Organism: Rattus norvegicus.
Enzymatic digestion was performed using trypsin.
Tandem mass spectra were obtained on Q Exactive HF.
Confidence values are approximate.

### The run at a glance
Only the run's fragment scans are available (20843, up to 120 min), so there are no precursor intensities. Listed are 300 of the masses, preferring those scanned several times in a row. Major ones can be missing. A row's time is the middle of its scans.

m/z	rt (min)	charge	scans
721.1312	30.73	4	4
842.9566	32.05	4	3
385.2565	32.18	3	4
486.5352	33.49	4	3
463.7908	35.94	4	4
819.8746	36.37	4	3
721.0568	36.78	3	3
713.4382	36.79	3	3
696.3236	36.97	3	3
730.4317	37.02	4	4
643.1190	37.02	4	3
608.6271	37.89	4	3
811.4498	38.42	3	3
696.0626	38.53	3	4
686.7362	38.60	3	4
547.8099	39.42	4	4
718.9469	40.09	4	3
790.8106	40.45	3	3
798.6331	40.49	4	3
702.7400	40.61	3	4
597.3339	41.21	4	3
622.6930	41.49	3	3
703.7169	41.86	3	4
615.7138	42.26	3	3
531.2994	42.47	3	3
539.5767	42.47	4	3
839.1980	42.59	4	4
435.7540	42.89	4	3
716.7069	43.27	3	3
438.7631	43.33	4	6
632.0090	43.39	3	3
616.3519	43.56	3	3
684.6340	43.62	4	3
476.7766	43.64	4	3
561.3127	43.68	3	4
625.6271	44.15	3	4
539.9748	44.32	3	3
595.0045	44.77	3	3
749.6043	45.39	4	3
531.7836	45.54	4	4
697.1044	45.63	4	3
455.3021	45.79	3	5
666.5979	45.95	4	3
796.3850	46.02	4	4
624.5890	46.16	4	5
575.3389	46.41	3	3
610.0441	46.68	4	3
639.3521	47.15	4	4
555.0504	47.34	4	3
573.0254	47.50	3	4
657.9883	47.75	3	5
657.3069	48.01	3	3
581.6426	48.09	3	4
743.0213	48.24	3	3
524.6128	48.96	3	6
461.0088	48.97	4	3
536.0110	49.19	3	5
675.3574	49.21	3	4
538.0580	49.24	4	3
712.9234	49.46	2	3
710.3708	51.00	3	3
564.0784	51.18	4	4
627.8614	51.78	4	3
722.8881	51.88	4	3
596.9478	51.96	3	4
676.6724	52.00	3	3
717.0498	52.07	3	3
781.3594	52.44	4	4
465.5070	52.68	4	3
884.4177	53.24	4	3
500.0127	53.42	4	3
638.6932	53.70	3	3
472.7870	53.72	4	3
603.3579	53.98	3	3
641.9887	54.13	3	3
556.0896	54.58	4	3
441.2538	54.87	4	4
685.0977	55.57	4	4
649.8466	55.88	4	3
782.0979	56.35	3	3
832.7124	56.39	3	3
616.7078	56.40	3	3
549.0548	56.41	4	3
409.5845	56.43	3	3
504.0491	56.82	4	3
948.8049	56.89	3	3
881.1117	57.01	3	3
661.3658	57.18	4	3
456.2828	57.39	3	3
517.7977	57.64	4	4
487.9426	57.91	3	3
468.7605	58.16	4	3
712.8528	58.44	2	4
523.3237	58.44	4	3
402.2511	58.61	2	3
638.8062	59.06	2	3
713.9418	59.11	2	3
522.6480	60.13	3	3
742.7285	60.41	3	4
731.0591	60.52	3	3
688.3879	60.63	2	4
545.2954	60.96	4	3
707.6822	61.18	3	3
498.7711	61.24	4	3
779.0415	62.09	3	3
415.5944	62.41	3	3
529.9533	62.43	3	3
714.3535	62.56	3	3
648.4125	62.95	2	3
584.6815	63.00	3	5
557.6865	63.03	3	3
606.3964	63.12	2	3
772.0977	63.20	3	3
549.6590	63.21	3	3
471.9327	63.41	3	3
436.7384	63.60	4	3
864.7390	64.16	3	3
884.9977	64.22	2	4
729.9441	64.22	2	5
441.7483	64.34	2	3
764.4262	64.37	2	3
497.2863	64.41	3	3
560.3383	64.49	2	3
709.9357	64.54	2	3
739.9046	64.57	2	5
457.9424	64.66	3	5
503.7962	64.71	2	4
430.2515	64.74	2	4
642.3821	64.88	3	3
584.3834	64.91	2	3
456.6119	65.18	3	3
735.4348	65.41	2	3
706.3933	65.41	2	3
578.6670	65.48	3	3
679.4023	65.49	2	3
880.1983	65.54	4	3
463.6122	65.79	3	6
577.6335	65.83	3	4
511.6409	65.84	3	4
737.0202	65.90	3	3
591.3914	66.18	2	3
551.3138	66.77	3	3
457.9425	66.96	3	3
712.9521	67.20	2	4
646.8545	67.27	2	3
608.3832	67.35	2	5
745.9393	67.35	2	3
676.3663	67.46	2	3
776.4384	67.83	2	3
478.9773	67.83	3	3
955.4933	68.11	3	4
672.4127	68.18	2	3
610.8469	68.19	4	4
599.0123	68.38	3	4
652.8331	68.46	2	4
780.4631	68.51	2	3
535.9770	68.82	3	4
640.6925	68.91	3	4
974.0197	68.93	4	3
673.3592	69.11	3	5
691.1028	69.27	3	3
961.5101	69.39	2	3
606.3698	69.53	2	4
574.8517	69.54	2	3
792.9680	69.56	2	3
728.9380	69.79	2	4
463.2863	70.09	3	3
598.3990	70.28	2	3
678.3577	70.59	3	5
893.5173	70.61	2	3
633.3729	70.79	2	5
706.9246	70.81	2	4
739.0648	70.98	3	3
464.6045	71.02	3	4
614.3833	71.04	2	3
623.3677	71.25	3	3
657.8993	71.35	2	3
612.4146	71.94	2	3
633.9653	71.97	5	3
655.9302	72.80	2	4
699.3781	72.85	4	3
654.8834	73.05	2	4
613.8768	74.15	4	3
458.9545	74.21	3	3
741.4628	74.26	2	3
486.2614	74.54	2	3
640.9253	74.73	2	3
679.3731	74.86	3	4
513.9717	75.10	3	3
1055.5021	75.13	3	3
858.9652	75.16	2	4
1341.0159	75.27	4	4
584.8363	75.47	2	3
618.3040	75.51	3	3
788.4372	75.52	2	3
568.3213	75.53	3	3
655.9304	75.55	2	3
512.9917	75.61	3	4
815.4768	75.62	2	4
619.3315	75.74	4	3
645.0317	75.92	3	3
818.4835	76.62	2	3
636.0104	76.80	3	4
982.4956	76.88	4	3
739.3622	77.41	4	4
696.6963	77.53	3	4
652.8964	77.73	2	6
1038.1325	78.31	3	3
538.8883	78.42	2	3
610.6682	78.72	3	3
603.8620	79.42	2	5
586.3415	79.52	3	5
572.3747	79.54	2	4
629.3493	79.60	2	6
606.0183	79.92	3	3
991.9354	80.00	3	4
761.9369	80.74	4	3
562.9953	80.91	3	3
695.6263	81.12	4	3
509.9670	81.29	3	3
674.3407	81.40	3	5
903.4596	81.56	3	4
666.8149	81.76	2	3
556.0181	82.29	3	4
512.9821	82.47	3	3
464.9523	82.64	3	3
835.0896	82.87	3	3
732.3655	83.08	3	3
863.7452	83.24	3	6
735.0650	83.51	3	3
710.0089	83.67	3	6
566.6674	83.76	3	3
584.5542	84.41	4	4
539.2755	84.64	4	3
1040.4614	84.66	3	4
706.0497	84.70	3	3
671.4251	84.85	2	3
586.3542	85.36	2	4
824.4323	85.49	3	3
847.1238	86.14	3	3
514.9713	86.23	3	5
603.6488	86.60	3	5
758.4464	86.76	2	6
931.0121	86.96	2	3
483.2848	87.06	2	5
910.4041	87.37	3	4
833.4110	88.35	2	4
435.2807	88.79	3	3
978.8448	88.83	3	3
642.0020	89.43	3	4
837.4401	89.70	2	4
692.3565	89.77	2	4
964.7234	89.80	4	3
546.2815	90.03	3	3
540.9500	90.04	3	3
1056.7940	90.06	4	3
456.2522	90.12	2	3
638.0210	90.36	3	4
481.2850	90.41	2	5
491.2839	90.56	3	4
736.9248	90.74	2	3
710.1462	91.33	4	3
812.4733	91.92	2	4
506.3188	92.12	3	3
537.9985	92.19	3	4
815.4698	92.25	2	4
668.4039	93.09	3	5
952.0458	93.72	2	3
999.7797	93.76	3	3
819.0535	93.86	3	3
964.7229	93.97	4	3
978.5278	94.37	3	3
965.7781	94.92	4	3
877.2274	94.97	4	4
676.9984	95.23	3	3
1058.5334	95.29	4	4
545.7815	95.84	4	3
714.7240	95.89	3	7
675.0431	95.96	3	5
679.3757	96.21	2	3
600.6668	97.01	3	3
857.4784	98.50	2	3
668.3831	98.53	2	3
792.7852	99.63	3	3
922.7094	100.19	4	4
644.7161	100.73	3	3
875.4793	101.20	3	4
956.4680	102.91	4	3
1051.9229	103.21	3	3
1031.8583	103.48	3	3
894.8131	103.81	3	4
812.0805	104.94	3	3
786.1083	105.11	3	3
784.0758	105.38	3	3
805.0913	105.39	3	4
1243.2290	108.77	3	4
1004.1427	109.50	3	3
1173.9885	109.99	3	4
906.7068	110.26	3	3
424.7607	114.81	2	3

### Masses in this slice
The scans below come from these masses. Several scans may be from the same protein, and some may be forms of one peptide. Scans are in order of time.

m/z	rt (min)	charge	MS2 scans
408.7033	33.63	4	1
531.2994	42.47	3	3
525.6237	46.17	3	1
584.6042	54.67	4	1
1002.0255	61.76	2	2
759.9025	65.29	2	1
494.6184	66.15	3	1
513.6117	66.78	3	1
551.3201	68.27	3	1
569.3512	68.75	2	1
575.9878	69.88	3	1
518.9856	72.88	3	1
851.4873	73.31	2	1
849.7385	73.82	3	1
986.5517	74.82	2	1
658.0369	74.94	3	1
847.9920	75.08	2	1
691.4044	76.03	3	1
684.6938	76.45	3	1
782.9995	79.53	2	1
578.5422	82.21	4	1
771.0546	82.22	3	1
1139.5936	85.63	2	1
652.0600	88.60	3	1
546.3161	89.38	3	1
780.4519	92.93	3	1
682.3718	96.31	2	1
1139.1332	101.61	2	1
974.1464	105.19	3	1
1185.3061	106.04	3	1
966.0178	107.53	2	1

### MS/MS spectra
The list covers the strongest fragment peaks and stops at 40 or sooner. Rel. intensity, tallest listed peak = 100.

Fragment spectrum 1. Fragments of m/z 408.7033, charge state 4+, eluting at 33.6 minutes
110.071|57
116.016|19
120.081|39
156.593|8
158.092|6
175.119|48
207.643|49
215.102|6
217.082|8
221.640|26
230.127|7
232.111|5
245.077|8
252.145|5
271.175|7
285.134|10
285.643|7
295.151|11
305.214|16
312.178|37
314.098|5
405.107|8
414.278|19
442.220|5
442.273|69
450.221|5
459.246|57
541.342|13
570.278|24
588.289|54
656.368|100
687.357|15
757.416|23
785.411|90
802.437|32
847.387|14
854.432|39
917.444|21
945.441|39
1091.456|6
Assigned peaks:
- y1 +R, 175.119
- y2 +H, 312.178
- y2 2+, 156.593
- y3 +F, 459.246
- y3 2+, 230.127
- y4 +E, 588.289
- y5 +V, 687.357
- y6 +C(cam), 847.387
- y8 +DE, 1091.456
- b1 +(tmtpro)-H, 442.273
- b1 2+, 221.640
- b2 +V, 541.342
- b2 2+, 271.175
- b3 +D, 656.368
- b4 +E, 785.411
- b5 +C(cam), 945.441
- y1-NH3, 158.092
- y2-NH3, 295.151
- y3-NH3, 442.220
- y4-H2O, 570.278
- y4-H2O 2+, 285.643
- a1, 414.278
- a4, 757.416
- a5, 917.444
- int VD, 215.102
- int DE-CO, 217.082
- int DE, 245.077
- int FH, 285.134
- int DEC(cam), 405.107
- imm(H), 110.071
- imm(F), 120.081
- intact tag, 305.214
Shortlist: {"(tmtpro)-HVDEC(cam)VEFHR": "99%"}
Protein: Cytoplasmic FMR1-interacting protein (Cyfip2, A0A0G2JT63)

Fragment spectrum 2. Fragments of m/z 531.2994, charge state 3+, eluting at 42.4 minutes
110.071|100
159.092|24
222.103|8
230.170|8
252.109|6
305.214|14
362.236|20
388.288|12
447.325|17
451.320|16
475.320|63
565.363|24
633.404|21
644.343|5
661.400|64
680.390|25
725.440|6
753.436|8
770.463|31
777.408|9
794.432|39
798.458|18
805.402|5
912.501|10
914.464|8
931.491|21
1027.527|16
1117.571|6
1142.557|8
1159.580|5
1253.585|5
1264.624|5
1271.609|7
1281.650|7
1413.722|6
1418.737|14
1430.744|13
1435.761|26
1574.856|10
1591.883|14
Assigned peaks:
- y1 +K(tmtpro), 451.320
- y2 +N, 565.363
- y3 +D, 680.390
- y4 +N, 794.432
- y5 +H, 931.491
- y6 +W, 1117.571
- b1 +(tmtpro)-G, 362.236
- b2 +I, 475.320
- b3 +W, 661.400
- b4 +H, 798.458
- b5 +N, 912.501
- b6 +D, 1027.527
- y4-NH3, 777.408
- y5-NH3, 914.464
- a2, 447.325
- a3, 633.404
- a4, 770.463
- precursor, 1591.883
- int HN, 252.109
- imm(H), 110.071
- imm(W), 159.092
- intact tag, 305.214
Shortlist: {"(tmtpro)-GIWHNDNK(tmtpro)": "99%"}
Protein: Creatine kinase B-type (Ckb, P07335) (or a close relative)

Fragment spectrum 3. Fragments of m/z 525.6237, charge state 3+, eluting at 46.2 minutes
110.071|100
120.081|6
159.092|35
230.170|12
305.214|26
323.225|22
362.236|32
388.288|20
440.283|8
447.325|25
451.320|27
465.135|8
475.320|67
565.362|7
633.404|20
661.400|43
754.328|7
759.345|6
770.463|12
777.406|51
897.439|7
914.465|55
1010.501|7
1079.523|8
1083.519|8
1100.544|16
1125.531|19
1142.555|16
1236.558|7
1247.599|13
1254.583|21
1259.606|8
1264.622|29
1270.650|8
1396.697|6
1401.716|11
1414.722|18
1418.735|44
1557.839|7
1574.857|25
Against scan 2, the neutral mass is about 17.03 Da lighter. The peaks in common include that scan's b1, b2, b3, y1 and y2. Shifted by that mass: that scan's b6 to 1010.501, y4 to 777.406, y5 to 914.465, y6 to 1100.544.
Assigned peaks:
- y1 +K(tmtpro), 451.320
- y2 +N, 565.362
- y4 +N(-nh3)D, 777.406
- y5 +H, 914.465
- y6 +W, 1100.544
- b1 +(tmtpro)-G, 362.236
- b2 +I, 475.320
- b3 +W, 661.400
- b6 +HN(-nh3)D, 1010.501
- y5-NH3, 897.439
- y6-NH3, 1083.519
- a2, 447.325
- a3, 633.404
- precursor, 1574.857
- imm(H), 110.071
- imm(W), 159.092
- intact tag, 305.214
Shortlist: {"(tmtpro)-GIWHN(-nh3)DNK(tmtpro)": "70%", "another sequence or form": "30%"}
Protein: Creatine kinase B-type (Ckb, P07335) (or a close relative), if the peptide is right

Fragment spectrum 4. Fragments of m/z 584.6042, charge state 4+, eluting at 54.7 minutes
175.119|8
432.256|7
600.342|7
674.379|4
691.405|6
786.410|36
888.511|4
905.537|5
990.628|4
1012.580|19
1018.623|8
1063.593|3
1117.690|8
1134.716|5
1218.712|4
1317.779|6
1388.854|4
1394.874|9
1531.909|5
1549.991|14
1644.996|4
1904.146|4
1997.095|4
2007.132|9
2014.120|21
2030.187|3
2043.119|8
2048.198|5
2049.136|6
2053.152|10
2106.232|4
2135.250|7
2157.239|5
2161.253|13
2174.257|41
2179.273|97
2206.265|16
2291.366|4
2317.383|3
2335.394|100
Assigned peaks:
- y1 +R, 175.119
- y4 +SGL, 432.256
- y7 +PQE, 786.410
- y8 +K(tmtpro), 1218.712
- y9 +V, 1317.779
- y11 +TI, 1531.909
- y12 +I, 1644.996
- b3 +(tmtpro)-RTE, 691.405
- b5 +IT, 905.537
- b6 +I, 1018.623
- b7 +V, 1117.690
- b8 +K(tmtpro), 1549.991
- b11 +PQE, 1904.146
- b13 +SG, 2048.198
- b3-NH3, 674.379
- b5-NH3, 888.511
- b13-H2O, 2030.187
- a6, 990.628
- precursor, 2335.394
Shortlist: {"(tmtpro)-RTEITIVK(tmtpro)PQESGLR": "99%"}
Protein: Septin-9 (Septin9, Q9QZR6)

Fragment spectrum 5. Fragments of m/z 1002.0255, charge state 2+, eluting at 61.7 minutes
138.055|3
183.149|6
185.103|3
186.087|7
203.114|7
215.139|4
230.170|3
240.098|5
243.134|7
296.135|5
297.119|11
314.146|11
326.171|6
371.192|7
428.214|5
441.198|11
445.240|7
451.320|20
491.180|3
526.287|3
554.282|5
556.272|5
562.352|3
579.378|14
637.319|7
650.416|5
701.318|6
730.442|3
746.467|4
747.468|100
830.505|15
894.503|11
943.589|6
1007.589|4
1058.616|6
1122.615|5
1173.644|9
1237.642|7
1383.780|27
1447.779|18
Assigned peaks:
- y1 +K(tmtpro), 451.320
- y2 +Q, 579.378
- y3 +A, 650.416
- y4 +P, 747.468
- y5 +M(ox), 894.503
- y6 +L, 1007.589
- y7 +D, 1122.615
- y8 +D, 1237.642
- y10 +PI, 1447.779
- b2 +LE, 243.134
- b3 +Q, 371.192
- b4 +G, 428.214
- b5 +Q, 556.272
- y2-NH3, 562.352
- y4-NH3, 730.442
- y5-CH4SO, 830.505
- y6-CH4SO, 943.589
- y7-CH4SO, 1058.616
- y8-CH4SO, 1173.644
- y10-CH4SO, 1383.780
- a2, 215.139
- int QG, 186.087
- int QGQ, 314.146
- int PID, 326.171
- int PIDD, 441.198
- int DDLM(ox), 491.180
- int PIDDL, 554.282
- int PIDDLM(ox), 701.318
Shortlist: {"LEQGQPIDDLM(ox)PAQK(tmtpro)": "99%"}
Protein: Creatine kinase B-type (Ckb, P07335)

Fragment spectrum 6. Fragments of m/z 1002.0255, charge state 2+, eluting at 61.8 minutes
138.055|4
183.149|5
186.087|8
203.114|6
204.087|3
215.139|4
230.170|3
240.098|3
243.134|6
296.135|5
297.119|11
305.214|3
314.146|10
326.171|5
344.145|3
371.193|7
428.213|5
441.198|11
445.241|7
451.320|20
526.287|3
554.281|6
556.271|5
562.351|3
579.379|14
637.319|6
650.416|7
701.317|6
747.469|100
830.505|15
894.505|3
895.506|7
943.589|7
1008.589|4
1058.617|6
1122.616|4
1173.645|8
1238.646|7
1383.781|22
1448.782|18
The same precursor as scan 5 and at about the same time. Recurring here: scan 5's b4, b5, y1, y2, y3, y4, y5 and y7.
Assigned peaks:
- y1 +K(tmtpro), 451.320
- y2 +Q, 579.379
- y3 +A, 650.416
- y4 +P, 747.469
- y5 +M(ox), 894.505
- y7 +DL, 1122.616
- b2 +LE, 243.134
- b3 +Q, 371.193
- b4 +G, 428.213
- b5 +Q, 556.271
- y2-NH3, 562.351
- y5-CH4SO, 830.505
- y6-CH4SO, 943.589
- y7-CH4SO, 1058.617
- y8-CH4SO, 1173.645
- y10-CH4SO, 1383.781
- a2, 215.139
- int QG, 186.087
- int QGQ, 314.146
- int PID, 326.171
- int IDD, 344.145
- int PIDD, 441.198
- int PIDDL, 554.281
- int PIDDLM(ox), 701.317
- intact tag, 305.214
Shortlist: {"LEQGQPIDDLM(ox)PAQK(tmtpro)": "99%"}
Protein: Creatine kinase B-type (Ckb, P07335)

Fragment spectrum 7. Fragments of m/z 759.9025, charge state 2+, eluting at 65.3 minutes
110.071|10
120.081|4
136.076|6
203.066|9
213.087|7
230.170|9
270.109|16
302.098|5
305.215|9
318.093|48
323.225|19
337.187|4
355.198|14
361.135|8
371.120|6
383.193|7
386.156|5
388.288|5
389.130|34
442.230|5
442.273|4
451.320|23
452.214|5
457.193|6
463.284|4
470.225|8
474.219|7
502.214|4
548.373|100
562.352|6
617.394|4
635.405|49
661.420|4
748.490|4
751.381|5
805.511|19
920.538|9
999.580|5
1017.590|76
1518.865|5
Assigned peaks:
- y1 +K(tmtpro), 451.320
- y2 +P, 548.373
- y3 +S, 635.405
- y4 +L, 748.490
- y5 +G, 805.511
- y6 +D, 920.538
- y7 +P, 1017.590
- b2 +SD, 203.066
- b3 +D, 318.093
- b4 +A, 389.130
- b5 +L, 502.214
- y3-H2O, 617.394
- y7-H2O, 999.580
- b4-H2O, 371.120
- a4, 361.135
- a5, 474.219
- int PD, 213.087
- int PDG, 270.109
- int DDA, 302.098
- int GLSP, 355.198
- int LPDG, 383.193
- int PDGLS, 470.225
- intact tag, 305.215
Shortlist: {"SDDALPDGLSPK(tmtpro)": "99%"}
Protein: Ring finger protein 214 (Rnf214, D4A3V4)

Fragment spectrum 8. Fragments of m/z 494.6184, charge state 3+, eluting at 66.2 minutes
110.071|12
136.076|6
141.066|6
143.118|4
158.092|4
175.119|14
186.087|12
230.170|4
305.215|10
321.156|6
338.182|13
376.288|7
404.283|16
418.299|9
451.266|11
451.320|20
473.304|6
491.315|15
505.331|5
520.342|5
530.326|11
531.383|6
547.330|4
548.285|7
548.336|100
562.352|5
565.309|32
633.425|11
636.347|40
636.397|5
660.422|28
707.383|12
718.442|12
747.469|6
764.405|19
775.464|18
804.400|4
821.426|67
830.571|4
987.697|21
Assigned peaks:
- y1 +R, 175.119
- y2 +Y, 338.182
- y3 +L, 451.266
- y4 +N, 565.309
- y5 +A, 636.347
- y6 +A, 707.383
- y7 +G, 764.405
- y8 +G, 821.426
- b1 +(tmtpro)-V, 404.283
- b2 +S, 491.315
- b3 +G, 548.336
- b5 +IG, 718.442
- b6 +G, 775.464
- y1-NH3, 158.092
- y2-NH3, 321.156
- y4-NH3, 548.285
- y8-NH3, 804.400
- b2-H2O, 473.304
- b3-H2O, 530.326
- a1, 376.288
- a3, 520.342
- a6, 747.469
- int AN, 186.087
- imm(Y), 136.076
- intact tag, 305.215
Shortlist: {"(tmtpro)-VSGIGGAANLYR": "99%"}
Protein: ARFGEF family member 3 (Arfgef3, A0A8I5ZMK5)

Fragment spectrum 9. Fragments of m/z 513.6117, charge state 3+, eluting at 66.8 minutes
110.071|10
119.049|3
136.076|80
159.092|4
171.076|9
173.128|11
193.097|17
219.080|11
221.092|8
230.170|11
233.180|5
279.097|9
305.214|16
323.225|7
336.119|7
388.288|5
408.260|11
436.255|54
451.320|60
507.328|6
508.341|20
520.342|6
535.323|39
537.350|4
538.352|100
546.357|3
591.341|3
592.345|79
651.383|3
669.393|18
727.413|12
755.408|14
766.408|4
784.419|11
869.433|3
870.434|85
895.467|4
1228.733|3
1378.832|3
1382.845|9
Assigned peaks:
- y1 +K(tmtpro), 451.320
- y2 +S, 538.352
- y3 +M, 669.393
- y4 +D, 784.419
- b1 +(tmtpro)-M, 436.255
- b2 +V, 535.323
- b3 +G, 592.345
- b4 +Y, 755.408
- b5 +D, 870.434
- y2-H2O, 520.342
- y3-H2O, 651.383
- y4-H2O, 766.408
- a1, 408.260
- a2, 507.328
- a4, 727.413
- int GY-CO, 193.097
- int MS, 219.080
- int GY, 221.092
- int YD, 279.097
- int GYD, 336.119
- imm(Y), 136.076
- intact tag, 305.214
Shortlist: {"(tmtpro)-MVGYDMSK(tmtpro)": "99%"}
Protein: Sterol carrier protein 2 (Scp2, P11915)

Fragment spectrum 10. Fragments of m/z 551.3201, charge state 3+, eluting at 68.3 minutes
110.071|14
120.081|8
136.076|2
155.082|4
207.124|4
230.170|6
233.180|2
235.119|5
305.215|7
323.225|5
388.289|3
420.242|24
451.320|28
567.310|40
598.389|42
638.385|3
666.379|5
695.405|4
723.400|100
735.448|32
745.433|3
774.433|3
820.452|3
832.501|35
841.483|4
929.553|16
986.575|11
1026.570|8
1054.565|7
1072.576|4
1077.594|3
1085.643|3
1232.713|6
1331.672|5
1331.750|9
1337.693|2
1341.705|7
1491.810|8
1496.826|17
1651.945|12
Assigned peaks:
- y1 +K(tmtpro), 451.320
- y2 +F, 598.389
- y3 +H, 735.448
- y4 +P, 832.501
- y5 +P, 929.553
- y6 +G, 986.575
- y7 +V, 1085.643
- y8 +F, 1232.713
- b1 +(tmtpro)-N(deam), 420.242
- b2 +F, 567.310
- b3 +V, 666.379
- b4 +G, 723.400
- b5 +P, 820.452
- b7 +PH, 1054.565
- a3, 638.385
- a4, 695.405
- a7, 1026.570
- precursor, 1651.945
- int GP, 155.082
- int PH-CO, 207.124
- int PH, 235.119
- imm(H), 110.071
- imm(F), 120.081
- intact tag, 305.215
Shortlist: {"(tmtpro)-N(deam)FVGPPHFK(tmtpro)": "99%"}
Protein: Cytoplasmic FMR1-interacting protein (Cyfip2, A0A0G2JT63)

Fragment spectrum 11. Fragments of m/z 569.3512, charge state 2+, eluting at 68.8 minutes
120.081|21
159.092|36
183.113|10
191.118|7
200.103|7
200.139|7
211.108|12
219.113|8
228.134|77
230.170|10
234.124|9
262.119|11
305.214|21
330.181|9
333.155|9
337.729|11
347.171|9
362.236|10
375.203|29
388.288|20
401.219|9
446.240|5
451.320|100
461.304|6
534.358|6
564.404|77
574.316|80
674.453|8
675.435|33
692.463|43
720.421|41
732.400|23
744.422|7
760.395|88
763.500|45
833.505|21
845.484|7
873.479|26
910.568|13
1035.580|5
Assigned peaks:
- y1 +K(tmtpro), 451.320
- y2 +L, 564.404
- y3 +Q, 692.463
- y4 +A, 763.500
- y5 +F, 910.568
- b2 +LN, 228.134
- b3 +F, 375.203
- b4 +A, 446.240
- y3-H2O, 674.453
- y3-NH3, 675.435
- b2-NH3, 211.108
- a2, 200.139
- int FA-CO, 191.118
- int AQ, 200.103
- int FA, 219.113
- int NF-CO, 234.124
- int NF, 262.119
- int NFA, 333.155
- int FAQ, 347.171
- imm(F), 120.081
- intact tag, 305.214
Shortlist: {"LNFAQLK(tmtpro)": "99%"}
Protein: Medium-chain acyl-CoA ligase ACSF2, mitochondrial (Acsf2, Q499N5)

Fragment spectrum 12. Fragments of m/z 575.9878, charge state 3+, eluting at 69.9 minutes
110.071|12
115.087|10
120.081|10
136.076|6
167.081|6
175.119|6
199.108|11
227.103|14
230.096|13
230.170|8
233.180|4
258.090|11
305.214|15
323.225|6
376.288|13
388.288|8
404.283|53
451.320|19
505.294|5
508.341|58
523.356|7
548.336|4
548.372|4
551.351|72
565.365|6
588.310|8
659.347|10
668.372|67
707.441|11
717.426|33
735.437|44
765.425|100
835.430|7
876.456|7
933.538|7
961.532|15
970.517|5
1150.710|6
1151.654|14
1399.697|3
Assigned peaks:
- y1 +K(tmtpro), 451.320
- y2 +G, 508.341
- y3 +C(cam), 668.372
- y4 +P, 765.425
- y8 2+, 588.310
- b1 +(tmtpro)-V, 404.283
- b2 +F, 551.351
- b4 +PS, 735.437
- b6 +PE, 961.532
- y5-H2O, 876.456
- b4-H2O, 717.426
- a1, 376.288
- a2, 523.356
- a4, 707.441
- a6, 933.538
- int PE-CO, 199.108
- int PE, 227.103
- int PC(cam)-CO, 230.096
- int PC(cam), 258.090
- imm(F), 120.081
- intact tag, 305.214
Shortlist: {"(tmtpro)-VFPSPEPC(cam)GK(tmtpro)": "99%"}
Protein: Nondiscriminating glutamyl-tRNA synthetase EARS2, mitochondrial (Ears2, M0RAI4)

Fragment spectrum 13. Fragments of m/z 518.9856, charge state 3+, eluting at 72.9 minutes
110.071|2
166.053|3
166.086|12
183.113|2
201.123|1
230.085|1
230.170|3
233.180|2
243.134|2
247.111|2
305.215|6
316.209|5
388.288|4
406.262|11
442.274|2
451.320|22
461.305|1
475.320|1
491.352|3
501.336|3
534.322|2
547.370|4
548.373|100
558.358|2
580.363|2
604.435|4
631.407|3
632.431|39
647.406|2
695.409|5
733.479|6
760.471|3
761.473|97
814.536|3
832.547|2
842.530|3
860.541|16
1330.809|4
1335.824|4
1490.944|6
Assigned peaks:
- y1 +K(tmtpro), 451.320
- y2 +P, 548.373
- y3 +M(ox), 695.409
- b1 +(tmtpro)-T, 406.262
- b3 +LI, 632.431
- b4 +E, 761.473
- b5 +V, 860.541
- y3-CH4SO, 631.407
- b2-H2O, 501.336
- b5-H2O, 842.530
- a2, 491.352
- a3, 604.435
- a4, 733.479
- a5, 832.547
- int IE, 243.134
- int VM(ox), 247.111
- intact tag, 305.215
Shortlist: {"(tmtpro)-TLIEVM(ox)PK(tmtpro)": "99%"}
Protein: Cytoplasmic FMR1-interacting protein (Cyfip2, A0A0G2JT63)

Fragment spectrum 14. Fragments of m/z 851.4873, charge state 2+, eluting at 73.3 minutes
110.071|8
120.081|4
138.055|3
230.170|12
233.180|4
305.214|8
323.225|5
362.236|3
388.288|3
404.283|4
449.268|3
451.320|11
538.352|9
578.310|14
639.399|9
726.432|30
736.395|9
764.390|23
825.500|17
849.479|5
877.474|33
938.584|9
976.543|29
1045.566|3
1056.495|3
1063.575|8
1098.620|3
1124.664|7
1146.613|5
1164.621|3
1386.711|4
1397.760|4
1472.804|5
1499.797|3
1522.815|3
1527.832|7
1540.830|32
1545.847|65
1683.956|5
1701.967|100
Assigned peaks:
- y1 +K(tmtpro), 451.320
- y2 +S, 538.352
- y3 +T, 639.399
- y4 +S, 726.432
- y5 +V, 825.500
- y6 +L, 938.584
- y7 +W, 1124.664
- b1 +(tmtpro)-G, 362.236
- b2 +S, 449.268
- b3 +E, 578.310
- b4 +W, 764.390
- b5 +L, 877.474
- b6 +V, 976.543
- b7 +S, 1063.575
- b8 +T, 1164.621
- b7-H2O, 1045.566
- b8-H2O, 1146.613
- a4, 736.395
- a5, 849.479
- precursor, 1701.967
- intact tag, 305.214
Shortlist: {"(tmtpro)-GSEWLVSTSK(tmtpro)": "99%"}
Protein: Nondiscriminating glutamyl-tRNA synthetase EARS2, mitochondrial (Ears2, M0RAI4)

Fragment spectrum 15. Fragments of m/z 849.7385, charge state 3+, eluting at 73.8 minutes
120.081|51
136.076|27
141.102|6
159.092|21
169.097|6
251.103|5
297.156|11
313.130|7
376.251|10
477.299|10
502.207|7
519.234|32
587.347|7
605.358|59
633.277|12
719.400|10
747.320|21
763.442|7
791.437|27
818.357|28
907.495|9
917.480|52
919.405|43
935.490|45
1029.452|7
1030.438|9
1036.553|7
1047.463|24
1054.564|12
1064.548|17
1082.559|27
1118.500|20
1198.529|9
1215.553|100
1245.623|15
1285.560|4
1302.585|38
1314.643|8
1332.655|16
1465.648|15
Assigned peaks:
- y4, 519.234
- y5 +N, 633.277
- y6 +N, 747.320
- y7 +A, 818.357
- y8 +T, 919.405
- y9 +Q, 1047.463
- y10 +A, 1118.500
- y11 +P, 1215.553
- y12 +S, 1302.585
- y13 +Y, 1465.648
- b1 +(tmtpro)-A, 376.251
- b2 +T, 477.299
- b3 +Q, 605.358
- b4 +W, 791.437
- b6 +GS, 935.490
- b7 +F, 1082.559
- b8 +Y, 1245.623
- b9 +S, 1332.655
- y4-NH3, 502.207
- y9-H2O, 1029.452
- y9-NH3, 1030.438
- y11-NH3, 1198.529
- y12-NH3, 1285.560
- b3-H2O, 587.347
- b6-H2O, 917.480
- b7-H2O, 1064.548
- b9-H2O, 1314.643
- a4, 763.442
- a6, 907.495
- a7, 1054.564
- int PA-CO, 141.102
- int PA, 169.097
- int YS, 251.103
- int PAQ, 297.156
- imm(F), 120.081
- imm(Y), 136.076
- imm(W), 159.092
Shortlist: {"(tmtpro)-ATQWGSFYSPAQTANNPC(cam)SR": "99%"}
Protein: KIAA1549 homolog (Kiaa1549, D3Z9D0)

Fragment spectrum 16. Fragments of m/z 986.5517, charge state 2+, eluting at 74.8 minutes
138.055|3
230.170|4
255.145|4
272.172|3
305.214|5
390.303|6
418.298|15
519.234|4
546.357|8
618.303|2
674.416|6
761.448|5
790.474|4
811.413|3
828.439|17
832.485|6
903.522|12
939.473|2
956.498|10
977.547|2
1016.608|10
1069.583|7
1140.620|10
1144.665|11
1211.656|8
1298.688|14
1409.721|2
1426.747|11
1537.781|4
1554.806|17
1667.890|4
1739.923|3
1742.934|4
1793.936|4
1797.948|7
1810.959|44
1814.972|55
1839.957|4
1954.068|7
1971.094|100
Assigned peaks:
- y2 +PR, 272.172
- y4 +SC(cam), 519.234
- y5 +V, 618.303
- y7 +PL, 828.439
- y8 +Q, 956.498
- y9 +I, 1069.583
- y10 +A, 1140.620
- y11 +A, 1211.656
- y12 +S, 1298.688
- y13 +Q, 1426.747
- y14 +Q, 1554.806
- b1 +(tmtpro)-L, 418.298
- b2 +Q, 546.357
- b3 +Q, 674.416
- b4 +S, 761.448
- b5 +A, 832.485
- b6 +A, 903.522
- b7 +I, 1016.608
- b8 +Q, 1144.665
- y2-NH3, 255.145
- y7-NH3, 811.413
- y8-NH3, 939.473
- y13-NH3, 1409.721
- y14-NH3, 1537.781
- a1, 390.303
- precursor-H2O 2+, 977.547
- intact tag, 305.214
Shortlist: {"(tmtpro)-LQQSAAIQPLVSC(cam)PR": "99%"}
Protein: Geranylgeranyl transferase type-2 subunit alpha (Rabggta, Q08602)

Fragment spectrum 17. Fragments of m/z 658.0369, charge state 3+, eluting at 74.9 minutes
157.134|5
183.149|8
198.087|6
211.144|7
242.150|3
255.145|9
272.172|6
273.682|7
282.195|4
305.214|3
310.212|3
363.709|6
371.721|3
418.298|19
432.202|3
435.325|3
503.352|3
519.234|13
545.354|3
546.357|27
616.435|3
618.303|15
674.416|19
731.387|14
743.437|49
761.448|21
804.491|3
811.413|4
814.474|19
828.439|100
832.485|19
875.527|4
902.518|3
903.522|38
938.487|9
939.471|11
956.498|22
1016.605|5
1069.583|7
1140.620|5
Same neutral mass as scan 16, at another charge and at about the same time. Shared peaks include that scan's b7, y2, y4, y5, y7, y8, y9 and y10.
Assigned peaks:
- y2 +PR, 272.172
- y3 +C(cam), 432.202
- y4 +S, 519.234
- y5 +V, 618.303
- y6 +L, 731.387
- y7 +P, 828.439
- y8 +Q, 956.498
- y9 +I, 1069.583
- y10 +A, 1140.620
- b1 +(tmtpro)-L, 418.298
- b2 +Q, 546.357
- b3 +Q, 674.416
- b4 +S, 761.448
- b5 +A, 832.485
- b6 +A, 903.522
- b7 +I, 1016.605
- y2-NH3, 255.145
- y7-NH3, 811.413
- y8-H2O, 938.487
- y8-NH3, 939.471
- b4-H2O, 743.437
- b5-H2O, 814.474
- a5, 804.491
- a6, 875.527
- int PL-CO, 183.149
- int PL, 211.144
- int IQ, 242.150
- int PLV, 310.212
- intact tag, 305.214
Shortlist: {"(tmtpro)-LQQSAAIQPLVSC(cam)PR": "99%"}
Protein: Geranylgeranyl transferase type-2 subunit alpha (Rabggta, Q08602)

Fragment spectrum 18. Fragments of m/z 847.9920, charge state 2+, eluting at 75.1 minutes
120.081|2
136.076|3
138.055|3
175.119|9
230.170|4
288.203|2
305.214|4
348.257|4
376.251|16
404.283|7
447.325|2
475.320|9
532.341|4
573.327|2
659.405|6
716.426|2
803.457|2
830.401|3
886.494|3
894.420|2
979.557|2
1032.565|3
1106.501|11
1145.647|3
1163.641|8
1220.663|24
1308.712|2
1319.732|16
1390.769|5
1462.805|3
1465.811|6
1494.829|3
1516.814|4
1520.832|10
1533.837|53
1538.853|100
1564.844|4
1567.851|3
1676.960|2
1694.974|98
Assigned peaks:
- y1 +R, 175.119
- y8, 979.557
- y10 +PS, 1163.641
- y11 +G, 1220.663
- y12 +V, 1319.732
- b1 +(tmtpro)-A, 376.251
- b2 +V, 475.320
- b3 +G, 532.341
- b5 +PS, 716.426
- b6 +S, 803.457
- b8 +TQ, 1032.565
- b9 +L, 1145.647
- b10 +Y, 1308.712
- b7-H2O, 886.494
- a1, 348.257
- a2, 447.325
- precursor, 1694.974
- imm(Y), 136.076
- intact tag, 305.214
Shortlist: {"(tmtpro)-AVGPSSTQLYLVR": "99%"}
Protein: a variant or close relative of Cytoplasmic FMR1-interacting protein (Cyfip2, A0A0G2JT63)

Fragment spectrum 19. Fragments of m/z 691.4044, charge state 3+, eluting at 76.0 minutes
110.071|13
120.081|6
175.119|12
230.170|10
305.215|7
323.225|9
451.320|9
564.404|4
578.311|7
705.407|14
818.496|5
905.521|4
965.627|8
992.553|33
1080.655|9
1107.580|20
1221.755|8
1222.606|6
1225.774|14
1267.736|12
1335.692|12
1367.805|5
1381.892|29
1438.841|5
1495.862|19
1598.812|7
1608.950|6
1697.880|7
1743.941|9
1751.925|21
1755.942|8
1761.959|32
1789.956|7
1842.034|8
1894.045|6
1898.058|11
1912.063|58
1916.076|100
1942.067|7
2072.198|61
Assigned peaks:
- y1 +R, 175.119
- y7, 705.407
- y9 +TV, 905.521
- y10 +S, 992.553
- y11 +D, 1107.580
- y12 +D, 1222.606
- y13 +L, 1335.692
- b3 +(tmtpro)-K(tmtpro)LD, 965.627
- b4 +D, 1080.655
- b7 +STV, 1367.805
- b8 +A, 1438.841
- b9 +G, 1495.862
- b10 +I, 1608.950
- precursor, 2072.198
- imm(F), 120.081
- intact tag, 305.215
Shortlist: {"(tmtpro)-K(tmtpro)LDDSTVAGIAFAR": "99%"}
Protein: ARFGEF family member 3 (Arfgef3, A0A8I5ZMK5)

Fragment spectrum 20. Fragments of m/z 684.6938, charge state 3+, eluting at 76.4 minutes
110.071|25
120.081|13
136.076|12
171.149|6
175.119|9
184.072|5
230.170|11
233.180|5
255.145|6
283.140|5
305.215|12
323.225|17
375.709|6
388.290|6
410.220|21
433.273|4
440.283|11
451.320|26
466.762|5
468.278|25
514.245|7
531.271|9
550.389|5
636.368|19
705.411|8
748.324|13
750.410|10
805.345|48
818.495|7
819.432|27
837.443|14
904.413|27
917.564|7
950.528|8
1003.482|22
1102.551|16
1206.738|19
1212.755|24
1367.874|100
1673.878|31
Assigned peaks:
- y1 +R, 175.119
- y4 +PVC(cam), 531.271
- y6 +GC(cam), 748.324
- y7 +G, 805.345
- y8 +V, 904.413
- y9 +V, 1003.482
- y10 +V, 1102.551
- b1 +(tmtpro)-Y, 468.278
- b3 +PA, 636.368
- b4 +N, 750.410
- b5 +S, 837.443
- b6 +I, 950.528
- y4-NH3, 514.245
- b5-H2O, 819.432
- a1, 440.283
- int PAN, 283.140
- imm(Y), 136.076
- intact tag, 305.215
Shortlist: {"(tmtpro)-YPANSIVVVGGC(cam)PVC(cam)R": "99%"}
Protein: Membrane protein BRI3 (Bri3, Q5PPK1)

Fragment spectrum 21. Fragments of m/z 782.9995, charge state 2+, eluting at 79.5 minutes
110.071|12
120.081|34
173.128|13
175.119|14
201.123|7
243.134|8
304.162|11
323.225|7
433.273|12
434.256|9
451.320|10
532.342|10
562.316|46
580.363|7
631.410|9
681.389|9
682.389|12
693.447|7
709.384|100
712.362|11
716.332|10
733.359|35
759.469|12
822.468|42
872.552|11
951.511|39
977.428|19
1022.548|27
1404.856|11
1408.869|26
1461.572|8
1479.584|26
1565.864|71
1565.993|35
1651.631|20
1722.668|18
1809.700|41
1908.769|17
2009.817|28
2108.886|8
Assigned peaks:
- y1 +K(tmtpro), 451.320
- y2 +E, 580.363
- y3 +I, 693.447
- b1 +(tmtpro)-Q, 433.273
- b2 +V, 532.342
- b3 +V, 631.410
- b4 +Q, 759.469
- b5 +L, 872.552
Shortlist: {"(tmtpro)-QVVQLIEK(tmtpro)": "90%"}
Protein: Mast/stem cell growth factor receptor (Kit, Q63116)

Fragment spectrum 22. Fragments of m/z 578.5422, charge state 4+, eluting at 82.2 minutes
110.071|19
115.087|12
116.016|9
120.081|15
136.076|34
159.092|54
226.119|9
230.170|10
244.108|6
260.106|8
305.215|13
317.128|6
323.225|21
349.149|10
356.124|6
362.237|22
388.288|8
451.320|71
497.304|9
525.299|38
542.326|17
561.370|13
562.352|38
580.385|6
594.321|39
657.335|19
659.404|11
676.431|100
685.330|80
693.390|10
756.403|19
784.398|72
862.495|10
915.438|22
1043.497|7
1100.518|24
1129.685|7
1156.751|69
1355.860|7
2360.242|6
Assigned peaks:
- y1 +K(tmtpro), 451.320
- y3 +PQ, 676.431
- y5 +GE, 862.495
- b1 +(tmtpro)-G, 362.237
- b2 +Y, 525.299
- b3 +C(cam), 685.330
- b4 +V, 784.398
- b5 +M, 915.438
- b6 +Q, 1043.497
- b7 +G, 1100.518
- y2-H2O, 561.370
- y2-NH3, 562.352
- y3-NH3, 659.404
- a2, 497.304
- a3, 657.335
- a4, 756.403
- int PQ, 226.119
- int WG, 244.108
- int C(cam)V, 260.106
- int MQG, 317.128
- int QGY, 349.149
- imm(Y), 136.076
- imm(W), 159.092
- intact tag, 305.215
Shortlist: {"(tmtpro)-GYC(cam)VMQGYWGEPQK(tmtpro)": "99%"}
Protein: Medium-chain acyl-CoA ligase ACSF2, mitochondrial (Acsf2, Q499N5)

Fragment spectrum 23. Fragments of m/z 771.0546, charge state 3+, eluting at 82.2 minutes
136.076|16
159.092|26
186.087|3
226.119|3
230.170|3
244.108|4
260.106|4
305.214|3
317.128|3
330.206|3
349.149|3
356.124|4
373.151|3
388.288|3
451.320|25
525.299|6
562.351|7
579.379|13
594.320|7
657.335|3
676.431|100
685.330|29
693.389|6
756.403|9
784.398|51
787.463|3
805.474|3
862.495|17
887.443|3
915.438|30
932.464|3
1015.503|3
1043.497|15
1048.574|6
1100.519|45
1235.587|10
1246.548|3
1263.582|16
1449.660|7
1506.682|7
The same neutral mass as scan 22, in a different charge state and at about the same time. The peaks in common include scan 22's b3, b4, b5, b6, b7, y1, y3 and y5.
Assigned peaks:
- y1 +K(tmtpro), 451.320
- y2 +Q, 579.379
- y3 +P, 676.431
- y4 +E, 805.474
- y5 +G, 862.495
- y6 +W, 1048.574
- b2 +(tmtpro)-GY, 525.299
- b3 +C(cam), 685.330
- b4 +V, 784.398
- b5 +M, 915.438
- b6 +Q, 1043.497
- b7 +G, 1100.519
- b8 +Y, 1263.582
- b9 +W, 1449.660
- b10 +G, 1506.682
- y2-NH3, 562.351
- y3-NH3 2+, 330.206
- y4-H2O, 787.463
- b8-NH3, 1246.548
- a3, 657.335
- a4, 756.403
- a5, 887.443
- a6, 1015.503
- a8, 1235.587
- int QG, 186.087
- int PQ, 226.119
- int WG, 244.108
- int C(cam)V, 260.106
- int MQG, 317.128
- int QGY, 349.149
- int WGE, 373.151
- imm(Y), 136.076
- imm(W), 159.092
- intact tag, 305.214
Shortlist: {"(tmtpro)-GYC(cam)VMQGYWGEPQK(tmtpro)": "99%"}
Protein: Medium-chain acyl-CoA ligase ACSF2, mitochondrial (Acsf2, Q499N5)

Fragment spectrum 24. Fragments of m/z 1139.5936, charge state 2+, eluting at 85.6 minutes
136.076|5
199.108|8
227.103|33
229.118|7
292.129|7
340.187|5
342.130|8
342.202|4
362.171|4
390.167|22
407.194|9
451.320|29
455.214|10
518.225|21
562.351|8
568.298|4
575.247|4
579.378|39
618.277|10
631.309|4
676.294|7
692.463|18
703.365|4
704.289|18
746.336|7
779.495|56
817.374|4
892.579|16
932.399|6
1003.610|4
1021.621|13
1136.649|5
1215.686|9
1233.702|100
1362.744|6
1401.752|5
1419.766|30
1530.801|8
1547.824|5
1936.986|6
Assigned peaks:
- y1 +K(tmtpro), 451.320
- y2 +Q, 579.378
- y3 +I, 692.463
- y4 +S, 779.495
- y5 +I, 892.579
- y6 +E, 1021.621
- y7 +D, 1136.649
- y8 +P, 1233.702
- y9 +E, 1362.744
- y10 +G, 1419.766
- y11 +Q, 1547.824
- y14 +PEY, 1936.986
- b2 +ID, 229.118
- b3 +L, 342.202
- b5 +PE, 568.298
- y2-NH3, 562.351
- y6-H2O, 1003.610
- y8-H2O, 1215.686
- y10-H2O, 1401.752
- y11-NH3, 1530.801
- int PE-CO, 199.108
- int PE, 227.103
- int YQ, 292.129
- int LPE, 340.187
- int EPD, 342.130
- int PEY, 390.167
- int DLPE, 455.214
- int PEYQ, 518.225
- int PEYQG, 575.247
- int PEYQGE, 704.289
- imm(Y), 136.076
Shortlist: {"IDLPEYQGEPDEISIQK(tmtpro)": "99%"}
Protein: Inosine triphosphate pyrophosphatase (Itpa, D3ZW55)

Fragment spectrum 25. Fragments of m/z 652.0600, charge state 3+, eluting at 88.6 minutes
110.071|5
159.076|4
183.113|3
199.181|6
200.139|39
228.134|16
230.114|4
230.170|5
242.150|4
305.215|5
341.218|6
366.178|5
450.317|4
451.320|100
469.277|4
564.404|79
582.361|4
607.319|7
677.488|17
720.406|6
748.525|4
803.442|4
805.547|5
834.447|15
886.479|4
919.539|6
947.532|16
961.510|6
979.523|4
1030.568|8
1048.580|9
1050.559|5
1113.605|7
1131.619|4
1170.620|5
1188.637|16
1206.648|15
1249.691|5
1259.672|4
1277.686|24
Assigned peaks:
- y1 +K(tmtpro), 451.320
- y2 +L, 564.404
- y3 +L, 677.488
- y4 +A, 748.525
- y5 +G, 805.547
- b2 +NI, 228.134
- b3 +L, 341.218
- b4 +Q, 469.277
- b5 +L, 582.361
- b7 +HD, 834.447
- b8 +L, 947.532
- b9 +T, 1048.580
- b11 +TG, 1206.648
- b12 +A, 1277.686
- b9-H2O, 1030.568
- b10-H2O, 1131.619
- b11-H2O, 1188.637
- b12-H2O, 1259.672
- a2, 200.139
- a8, 919.539
- a12, 1249.691
- int TG, 159.076
- int TGA, 230.114
- int LQ, 242.150
- int LHD, 366.178
- imm(H), 110.071
- intact tag, 305.215
Shortlist: {"NILQLHDLTTGALLK(tmtpro)": "99%"}
Protein: Prolyl endopeptidase (Prep, O70196)

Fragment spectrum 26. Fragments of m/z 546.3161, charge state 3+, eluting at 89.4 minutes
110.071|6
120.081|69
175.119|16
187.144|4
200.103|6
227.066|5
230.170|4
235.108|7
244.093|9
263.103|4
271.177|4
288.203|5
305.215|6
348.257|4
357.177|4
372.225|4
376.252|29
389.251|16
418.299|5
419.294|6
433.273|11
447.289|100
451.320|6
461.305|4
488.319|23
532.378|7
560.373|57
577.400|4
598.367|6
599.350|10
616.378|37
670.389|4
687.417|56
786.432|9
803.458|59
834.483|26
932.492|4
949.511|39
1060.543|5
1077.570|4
Assigned peaks:
- y1 +R, 175.119
- y2 +L, 288.203
- y3 +T, 389.251
- y4 +V, 488.319
- y5 +Q, 616.378
- y6 +A, 687.417
- y7 +F, 834.483
- y8 +D, 949.511
- y9 +Q, 1077.570
- b1 +(tmtpro)-A, 376.252
- b2 +A, 447.289
- b3 +L, 560.373
- b5 +QD, 803.458
- y2-NH3, 271.177
- y3-NH3, 372.225
- y5-H2O, 598.367
- y5-NH3, 599.350
- y6-NH3, 670.389
- y8-NH3, 932.492
- y9-NH3, 1060.543
- b5-NH3, 786.432
- a1, 348.257
- a2, 419.294
- a3, 532.378
- int AQ, 200.103
- int DF-CO, 235.108
- int QD, 244.093
- int DF, 263.103
- int LQD, 357.177
- imm(F), 120.081
- intact tag, 305.215
Shortlist: {"(tmtpro)-AALQDFAQVTLR": "99%"}
Protein: Cytoplasmic FMR1-interacting protein (Cyfip2, A0A0G2JT63)

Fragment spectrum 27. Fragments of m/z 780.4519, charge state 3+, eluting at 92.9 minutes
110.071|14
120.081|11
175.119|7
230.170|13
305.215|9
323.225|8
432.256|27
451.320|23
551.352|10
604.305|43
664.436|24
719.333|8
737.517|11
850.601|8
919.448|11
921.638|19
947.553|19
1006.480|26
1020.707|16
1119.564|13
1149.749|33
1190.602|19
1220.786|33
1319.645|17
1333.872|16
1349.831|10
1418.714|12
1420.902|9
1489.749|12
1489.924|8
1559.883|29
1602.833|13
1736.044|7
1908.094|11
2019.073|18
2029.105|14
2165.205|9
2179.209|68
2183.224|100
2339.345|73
Assigned peaks:
- y1 +R, 175.119
- y4 +LSG, 432.256
- y6 +GD, 604.305
- y7 +D, 719.333
- y9 +SL, 919.448
- y10 +S, 1006.480
- y11 +L, 1119.564
- y12 +A, 1190.602
- y13 +E, 1319.645
- y14 +V, 1418.714
- y15 +A, 1489.749
- y16 +L, 1602.833
- b1 +(tmtpro)-K(tmtpro), 737.517
- b2 +L, 850.601
- b3 +A, 921.638
- b4 +V, 1020.707
- b5 +E, 1149.749
- b6 +A, 1220.786
- b7 +L, 1333.872
- b8 +S, 1420.902
- b11 +SLD, 1736.044
- b13 +GD, 1908.094
- b9-H2O, 1489.924
- precursor, 2339.345
- intact tag, 305.215
Shortlist: {"(tmtpro)-K(tmtpro)LAVEALSSLDGDLSGR": "99%"}
Protein: Creatine kinase B-type (Ckb, P07335)

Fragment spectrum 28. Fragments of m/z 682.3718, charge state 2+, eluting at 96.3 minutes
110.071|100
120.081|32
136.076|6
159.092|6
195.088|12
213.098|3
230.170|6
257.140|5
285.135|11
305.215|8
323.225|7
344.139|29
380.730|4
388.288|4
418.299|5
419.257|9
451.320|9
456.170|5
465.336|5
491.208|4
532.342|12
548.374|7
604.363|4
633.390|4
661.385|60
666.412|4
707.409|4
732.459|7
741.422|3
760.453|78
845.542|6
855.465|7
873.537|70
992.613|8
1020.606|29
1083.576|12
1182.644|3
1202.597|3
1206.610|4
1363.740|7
Assigned peaks:
- y3 +HGM, 344.139
- y4 +F, 491.208
- b1 +(tmtpro)-N, 419.257
- b2 +L, 532.342
- b3 +E, 661.385
- b4 +V, 760.453
- b5 +L, 873.537
- b6 +F, 1020.606
- a3, 633.390
- a4, 732.459
- a5, 845.542
- a6, 992.613
- precursor, 1363.740
- int HG, 195.088
- int FH-CO, 257.140
- int FH, 285.135
- imm(H), 110.071
- imm(F), 120.081
- intact tag, 305.215
Shortlist: {"(tmtpro)-NLEVLFHGM": "99%"}
Protein: Exocyst complex component 2 (Exoc2, O54921)

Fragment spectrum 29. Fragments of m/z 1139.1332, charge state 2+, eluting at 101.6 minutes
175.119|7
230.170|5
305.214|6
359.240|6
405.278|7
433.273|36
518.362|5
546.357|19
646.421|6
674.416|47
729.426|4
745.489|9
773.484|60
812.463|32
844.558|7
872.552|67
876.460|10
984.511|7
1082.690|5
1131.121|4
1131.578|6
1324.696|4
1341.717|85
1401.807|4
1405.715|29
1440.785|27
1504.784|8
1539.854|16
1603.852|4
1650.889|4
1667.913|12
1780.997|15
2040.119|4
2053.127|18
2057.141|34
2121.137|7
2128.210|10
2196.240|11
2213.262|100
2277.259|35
Assigned peaks:
- y1 +R, 175.119
- y3 +LA, 359.240
- y6 +QIE, 729.426
- y7 +M(ox), 876.460
- y12, 1405.715
- y13 +V, 1504.784
- y14 +V, 1603.852
- b1 +(tmtpro)-Q, 433.273
- b2 +L, 546.357
- b3 +Q, 674.416
- b4 +V, 773.484
- b5 +V, 872.552
- b7 +PL, 1082.690
- b10 +FGD, 1401.807
- y7-CH4SO, 812.463
- y9-CH4SO, 984.511
- y10-CH4SO, 1131.578
- y12-CH4SO, 1341.717
- y13-CH4SO, 1440.785
- y14-CH4SO, 1539.854
- y15-CH4SO, 1667.913
- y16-CH4SO, 1780.997
- a1, 405.278
- a2, 518.362
- a3, 646.421
- a4, 745.489
- a5, 844.558
- precursor, 2277.259
- intact tag, 305.214
Shortlist: {"(tmtpro)-QLQVVPLFGDM(ox)QIELAR": "99%"}
Protein: Cytoplasmic FMR1-interacting protein (Cyfip2, A0A0G2JT63)

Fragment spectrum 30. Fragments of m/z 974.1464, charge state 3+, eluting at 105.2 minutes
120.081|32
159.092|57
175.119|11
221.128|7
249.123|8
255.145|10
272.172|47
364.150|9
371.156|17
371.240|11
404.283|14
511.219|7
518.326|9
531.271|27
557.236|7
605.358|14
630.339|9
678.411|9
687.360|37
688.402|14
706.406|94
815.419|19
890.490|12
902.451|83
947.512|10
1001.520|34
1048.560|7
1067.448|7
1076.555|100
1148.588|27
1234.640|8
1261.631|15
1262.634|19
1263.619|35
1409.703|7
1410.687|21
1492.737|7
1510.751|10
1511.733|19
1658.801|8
Assigned peaks:
- y1 +R, 175.119
- y2 +P, 272.172
- y3 +V, 371.240
- y4 +C(cam), 531.271
- y5 +V, 630.339
- y6 +G, 687.360
- y7 +Q, 815.419
- y8 +S, 902.451
- y9 +V, 1001.520
- y10 +F, 1148.588
- y11 +D, 1263.619
- y12 +F, 1410.687
- y13 +T, 1511.733
- y14 +F, 1658.801
- b1 +(tmtpro)-V, 404.283
- b2 +N, 518.326
- b3 +S, 605.358
- b4 +T, 706.406
- b6 +PS, 890.490
- b7 +G, 947.512
- b8 +E, 1076.555
- b9 +W, 1262.634
- b10 +F, 1409.703
- b11 +T, 1510.751
- y2-NH3, 255.145
- b4-H2O, 688.402
- b11-H2O, 1492.737
- a4, 678.411
- a8, 1048.560
- a9, 1234.640
- int FT-CO, 221.128
- int FT, 249.123
- int TFD, 364.150
- int PSGE, 371.156
- int FTFD, 511.219
- int PSGEW, 557.236
- imm(F), 120.081
- imm(W), 159.092
Shortlist: {"(tmtpro)-VNSTPSGEWFTFDFVSQGVC(cam)VPR": "99%"}
Protein: Aspartate beta-hydroxylase domain-containing protein 2 (Asphd2, Q5HZW3)

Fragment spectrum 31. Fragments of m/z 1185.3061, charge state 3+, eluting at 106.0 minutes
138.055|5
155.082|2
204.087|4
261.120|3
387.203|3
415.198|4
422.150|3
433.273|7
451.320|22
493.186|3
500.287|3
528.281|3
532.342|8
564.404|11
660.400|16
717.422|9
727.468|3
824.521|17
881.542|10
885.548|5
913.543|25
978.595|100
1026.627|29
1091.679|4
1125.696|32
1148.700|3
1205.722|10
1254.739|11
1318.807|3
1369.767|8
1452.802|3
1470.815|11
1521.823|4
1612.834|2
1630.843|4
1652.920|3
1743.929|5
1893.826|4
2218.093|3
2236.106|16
Assigned peaks:
- y1 +K(tmtpro), 451.320
- y2 +I, 564.404
- y3 +Y, 727.468
- y4 +P, 824.521
- y5 +G, 881.542
- y6 +P, 978.595
- y7 +L, 1091.679
- y8 +G, 1148.700
- y9 +G, 1205.722
- y10 +L, 1318.807
- b1 +(tmtpro)-Q, 433.273
- b2 +V, 532.342
- b3 +Q, 660.400
- b4 +G, 717.422
- b6 +PV, 913.543
- b7 +L, 1026.627
- b8 +V, 1125.696
- b9 +E, 1254.739
- b10 +D, 1369.767
- b11 +T, 1470.815
- b12 +C(cam), 1630.843
- b13 +L, 1743.929
- b17, 2236.106
- b11-H2O, 1452.802
- b12-H2O, 1612.834
- b17-H2O, 2218.093
- a6, 885.548
- int GP, 155.082
- int PGPY, 415.198
- int C(cam)FN, 422.150
- int C(cam)FNA, 493.186
- int PGPYI, 528.281
Shortlist: {"(tmtpro)-QVQGPVLVEDTC(cam)LC(cam)FNALGGLPGPYIK(tmtpro)": "99%"}
Protein: Inosine triphosphate pyrophosphatase (Itpa, D3ZW55)

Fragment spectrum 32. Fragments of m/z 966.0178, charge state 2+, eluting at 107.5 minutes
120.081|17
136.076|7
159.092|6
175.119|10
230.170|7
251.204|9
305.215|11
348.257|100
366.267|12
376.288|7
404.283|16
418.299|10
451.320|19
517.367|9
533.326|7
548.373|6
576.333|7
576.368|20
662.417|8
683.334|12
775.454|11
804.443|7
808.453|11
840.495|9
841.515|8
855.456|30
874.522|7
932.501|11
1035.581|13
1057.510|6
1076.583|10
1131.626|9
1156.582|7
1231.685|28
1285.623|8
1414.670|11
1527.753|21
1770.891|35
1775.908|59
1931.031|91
Assigned peaks:
- y1 +R, 175.119
- y7, 855.456
- y9 +SD, 1057.510
- y10 +V, 1156.582
- y11 +E, 1285.623
- y12 +E, 1414.670
- y13 +I, 1527.753
- b1 +(tmtpro)-V, 404.283
- b2 +I, 517.367
- b4 +EE, 775.454
- b5 +V, 874.522
- b7 +SD, 1076.583
- a1, 376.288
- precursor, 1931.031
- imm(F), 120.081
- intact tag, 305.215
Shortlist: {"(tmtpro)-VIEEVSDMFAFIAR": "99%"}
Protein: Prolyl endopeptidase (Prep, O70196)

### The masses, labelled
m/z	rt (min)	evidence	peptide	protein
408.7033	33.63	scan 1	(tmtpro)-HVDEC(cam)VEFHR	Cyfip2
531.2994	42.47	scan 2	(tmtpro)-GIWHNDNK(tmtpro)	Ckb (or a close relative)
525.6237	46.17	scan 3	(tmtpro)-GIWHN(-nh3)DNK(tmtpro) (uncertain)	Ckb (or a close relative), if the peptide is right
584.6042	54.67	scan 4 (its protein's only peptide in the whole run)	(tmtpro)-RTEITIVK(tmtpro)PQESGLR	Septin9 (rests on one peptide)
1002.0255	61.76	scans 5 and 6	LEQGQPIDDLM(ox)PAQK(tmtpro)	Ckb
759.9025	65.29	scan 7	SDDALPDGLSPK(tmtpro)	Rnf214
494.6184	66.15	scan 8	(tmtpro)-VSGIGGAANLYR	Arfgef3
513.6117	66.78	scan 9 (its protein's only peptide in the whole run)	(tmtpro)-MVGYDMSK(tmtpro)	Scp2 (rests on one peptide)
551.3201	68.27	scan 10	(tmtpro)-N(deam)FVGPPHFK(tmtpro)	Cyfip2
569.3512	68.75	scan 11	LNFAQLK(tmtpro)	Acsf2
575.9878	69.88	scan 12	(tmtpro)-VFPSPEPC(cam)GK(tmtpro)	Ears2
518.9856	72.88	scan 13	(tmtpro)-TLIEVM(ox)PK(tmtpro)	Cyfip2
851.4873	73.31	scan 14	(tmtpro)-GSEWLVSTSK(tmtpro)	Ears2
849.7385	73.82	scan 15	(tmtpro)-ATQWGSFYSPAQTANNPC(cam)SR	KIAA1549 homolog (D3Z9D0)
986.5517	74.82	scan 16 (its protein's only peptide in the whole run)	(tmtpro)-LQQSAAIQPLVSC(cam)PR	Rabggta (rests on one peptide)
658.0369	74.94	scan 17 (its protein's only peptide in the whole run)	(tmtpro)-LQQSAAIQPLVSC(cam)PR	Rabggta (rests on one peptide)
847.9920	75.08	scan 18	(tmtpro)-AVGPSSTQLYLVR	a variant or close relative of Cyfip2
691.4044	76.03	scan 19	(tmtpro)-K(tmtpro)LDDSTVAGIAFAR	Arfgef3
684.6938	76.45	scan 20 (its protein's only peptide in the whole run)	(tmtpro)-YPANSIVVVGGC(cam)PVC(cam)R	Bri3 (rests on one peptide)
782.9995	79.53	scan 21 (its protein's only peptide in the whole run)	(tmtpro)-QVVQLIEK(tmtpro)	Kit (rests on one peptide)
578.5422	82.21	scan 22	(tmtpro)-GYC(cam)VMQGYWGEPQK(tmtpro)	Acsf2
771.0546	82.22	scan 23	(tmtpro)-GYC(cam)VMQGYWGEPQK(tmtpro)	Acsf2
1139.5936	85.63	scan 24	IDLPEYQGEPDEISIQK(tmtpro)	Itpa
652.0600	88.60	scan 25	NILQLHDLTTGALLK(tmtpro)	Prep
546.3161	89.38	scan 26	(tmtpro)-AALQDFAQVTLR	Cyfip2
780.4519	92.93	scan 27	(tmtpro)-K(tmtpro)LAVEALSSLDGDLSGR	Ckb
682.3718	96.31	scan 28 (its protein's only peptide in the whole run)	(tmtpro)-NLEVLFHGM	Exoc2 (rests on one peptide)
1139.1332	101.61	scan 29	(tmtpro)-QLQVVPLFGDM(ox)QIELAR	Cyfip2
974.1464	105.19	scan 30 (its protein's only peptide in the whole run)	(tmtpro)-VNSTPSGEWFTFDFVSQGVC(cam)VPR	Asphd2 (rests on one peptide)
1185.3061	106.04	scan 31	(tmtpro)-QVQGPVLVEDTC(cam)LC(cam)FNALGGLPGPYIK(tmtpro)	Itpa
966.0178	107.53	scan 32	(tmtpro)-VIEEVSDMFAFIAR	Prep

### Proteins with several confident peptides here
- Scans 1, 10, 13, 18, 26 and 29: 6 peptides of Cytoplasmic FMR1-interacting protein (Cyfip2, A0A0G2JT63) or of its close relatives.
- Scans 2, 5, 6 and 27: 3 peptides of Creatine kinase B-type (Ckb, P07335). These scans cover residues 156-172, 216-223 and 367-381 of its 381 residues. 1 of the peptides could also come from a close relative. Scan 3 may belong here too.
- Scans 8 and 19: 2 peptides of ARFGEF family member 3 (Arfgef3, A0A8I5ZMK5). These scans cover residues 845-858 and 1793-1804 of its 2171 residues.
- Scans 11, 22 and 23: 2 peptides of Medium-chain acyl-CoA ligase ACSF2, mitochondrial (Acsf2, Q499N5). These scans cover residues 100-106 and 465-478 of its 615 residues.
- Scans 12 and 14: 2 peptides of Nondiscriminating glutamyl-tRNA synthetase EARS2, mitochondrial (Ears2, M0RAI4). These scans cover residues 247-256 and 849-858 of its 1115 residues.
- Scans 24 and 31: 2 peptides of Inosine triphosphate pyrophosphatase (Itpa, D3ZW55). These scans cover residues 40-56 and 63-89 of its 198 residues.
- Scans 25 and 32: 2 peptides of Prolyl endopeptidase (Prep, O70196). These scans cover residues 359-373 and 689-702 of its 710 residues.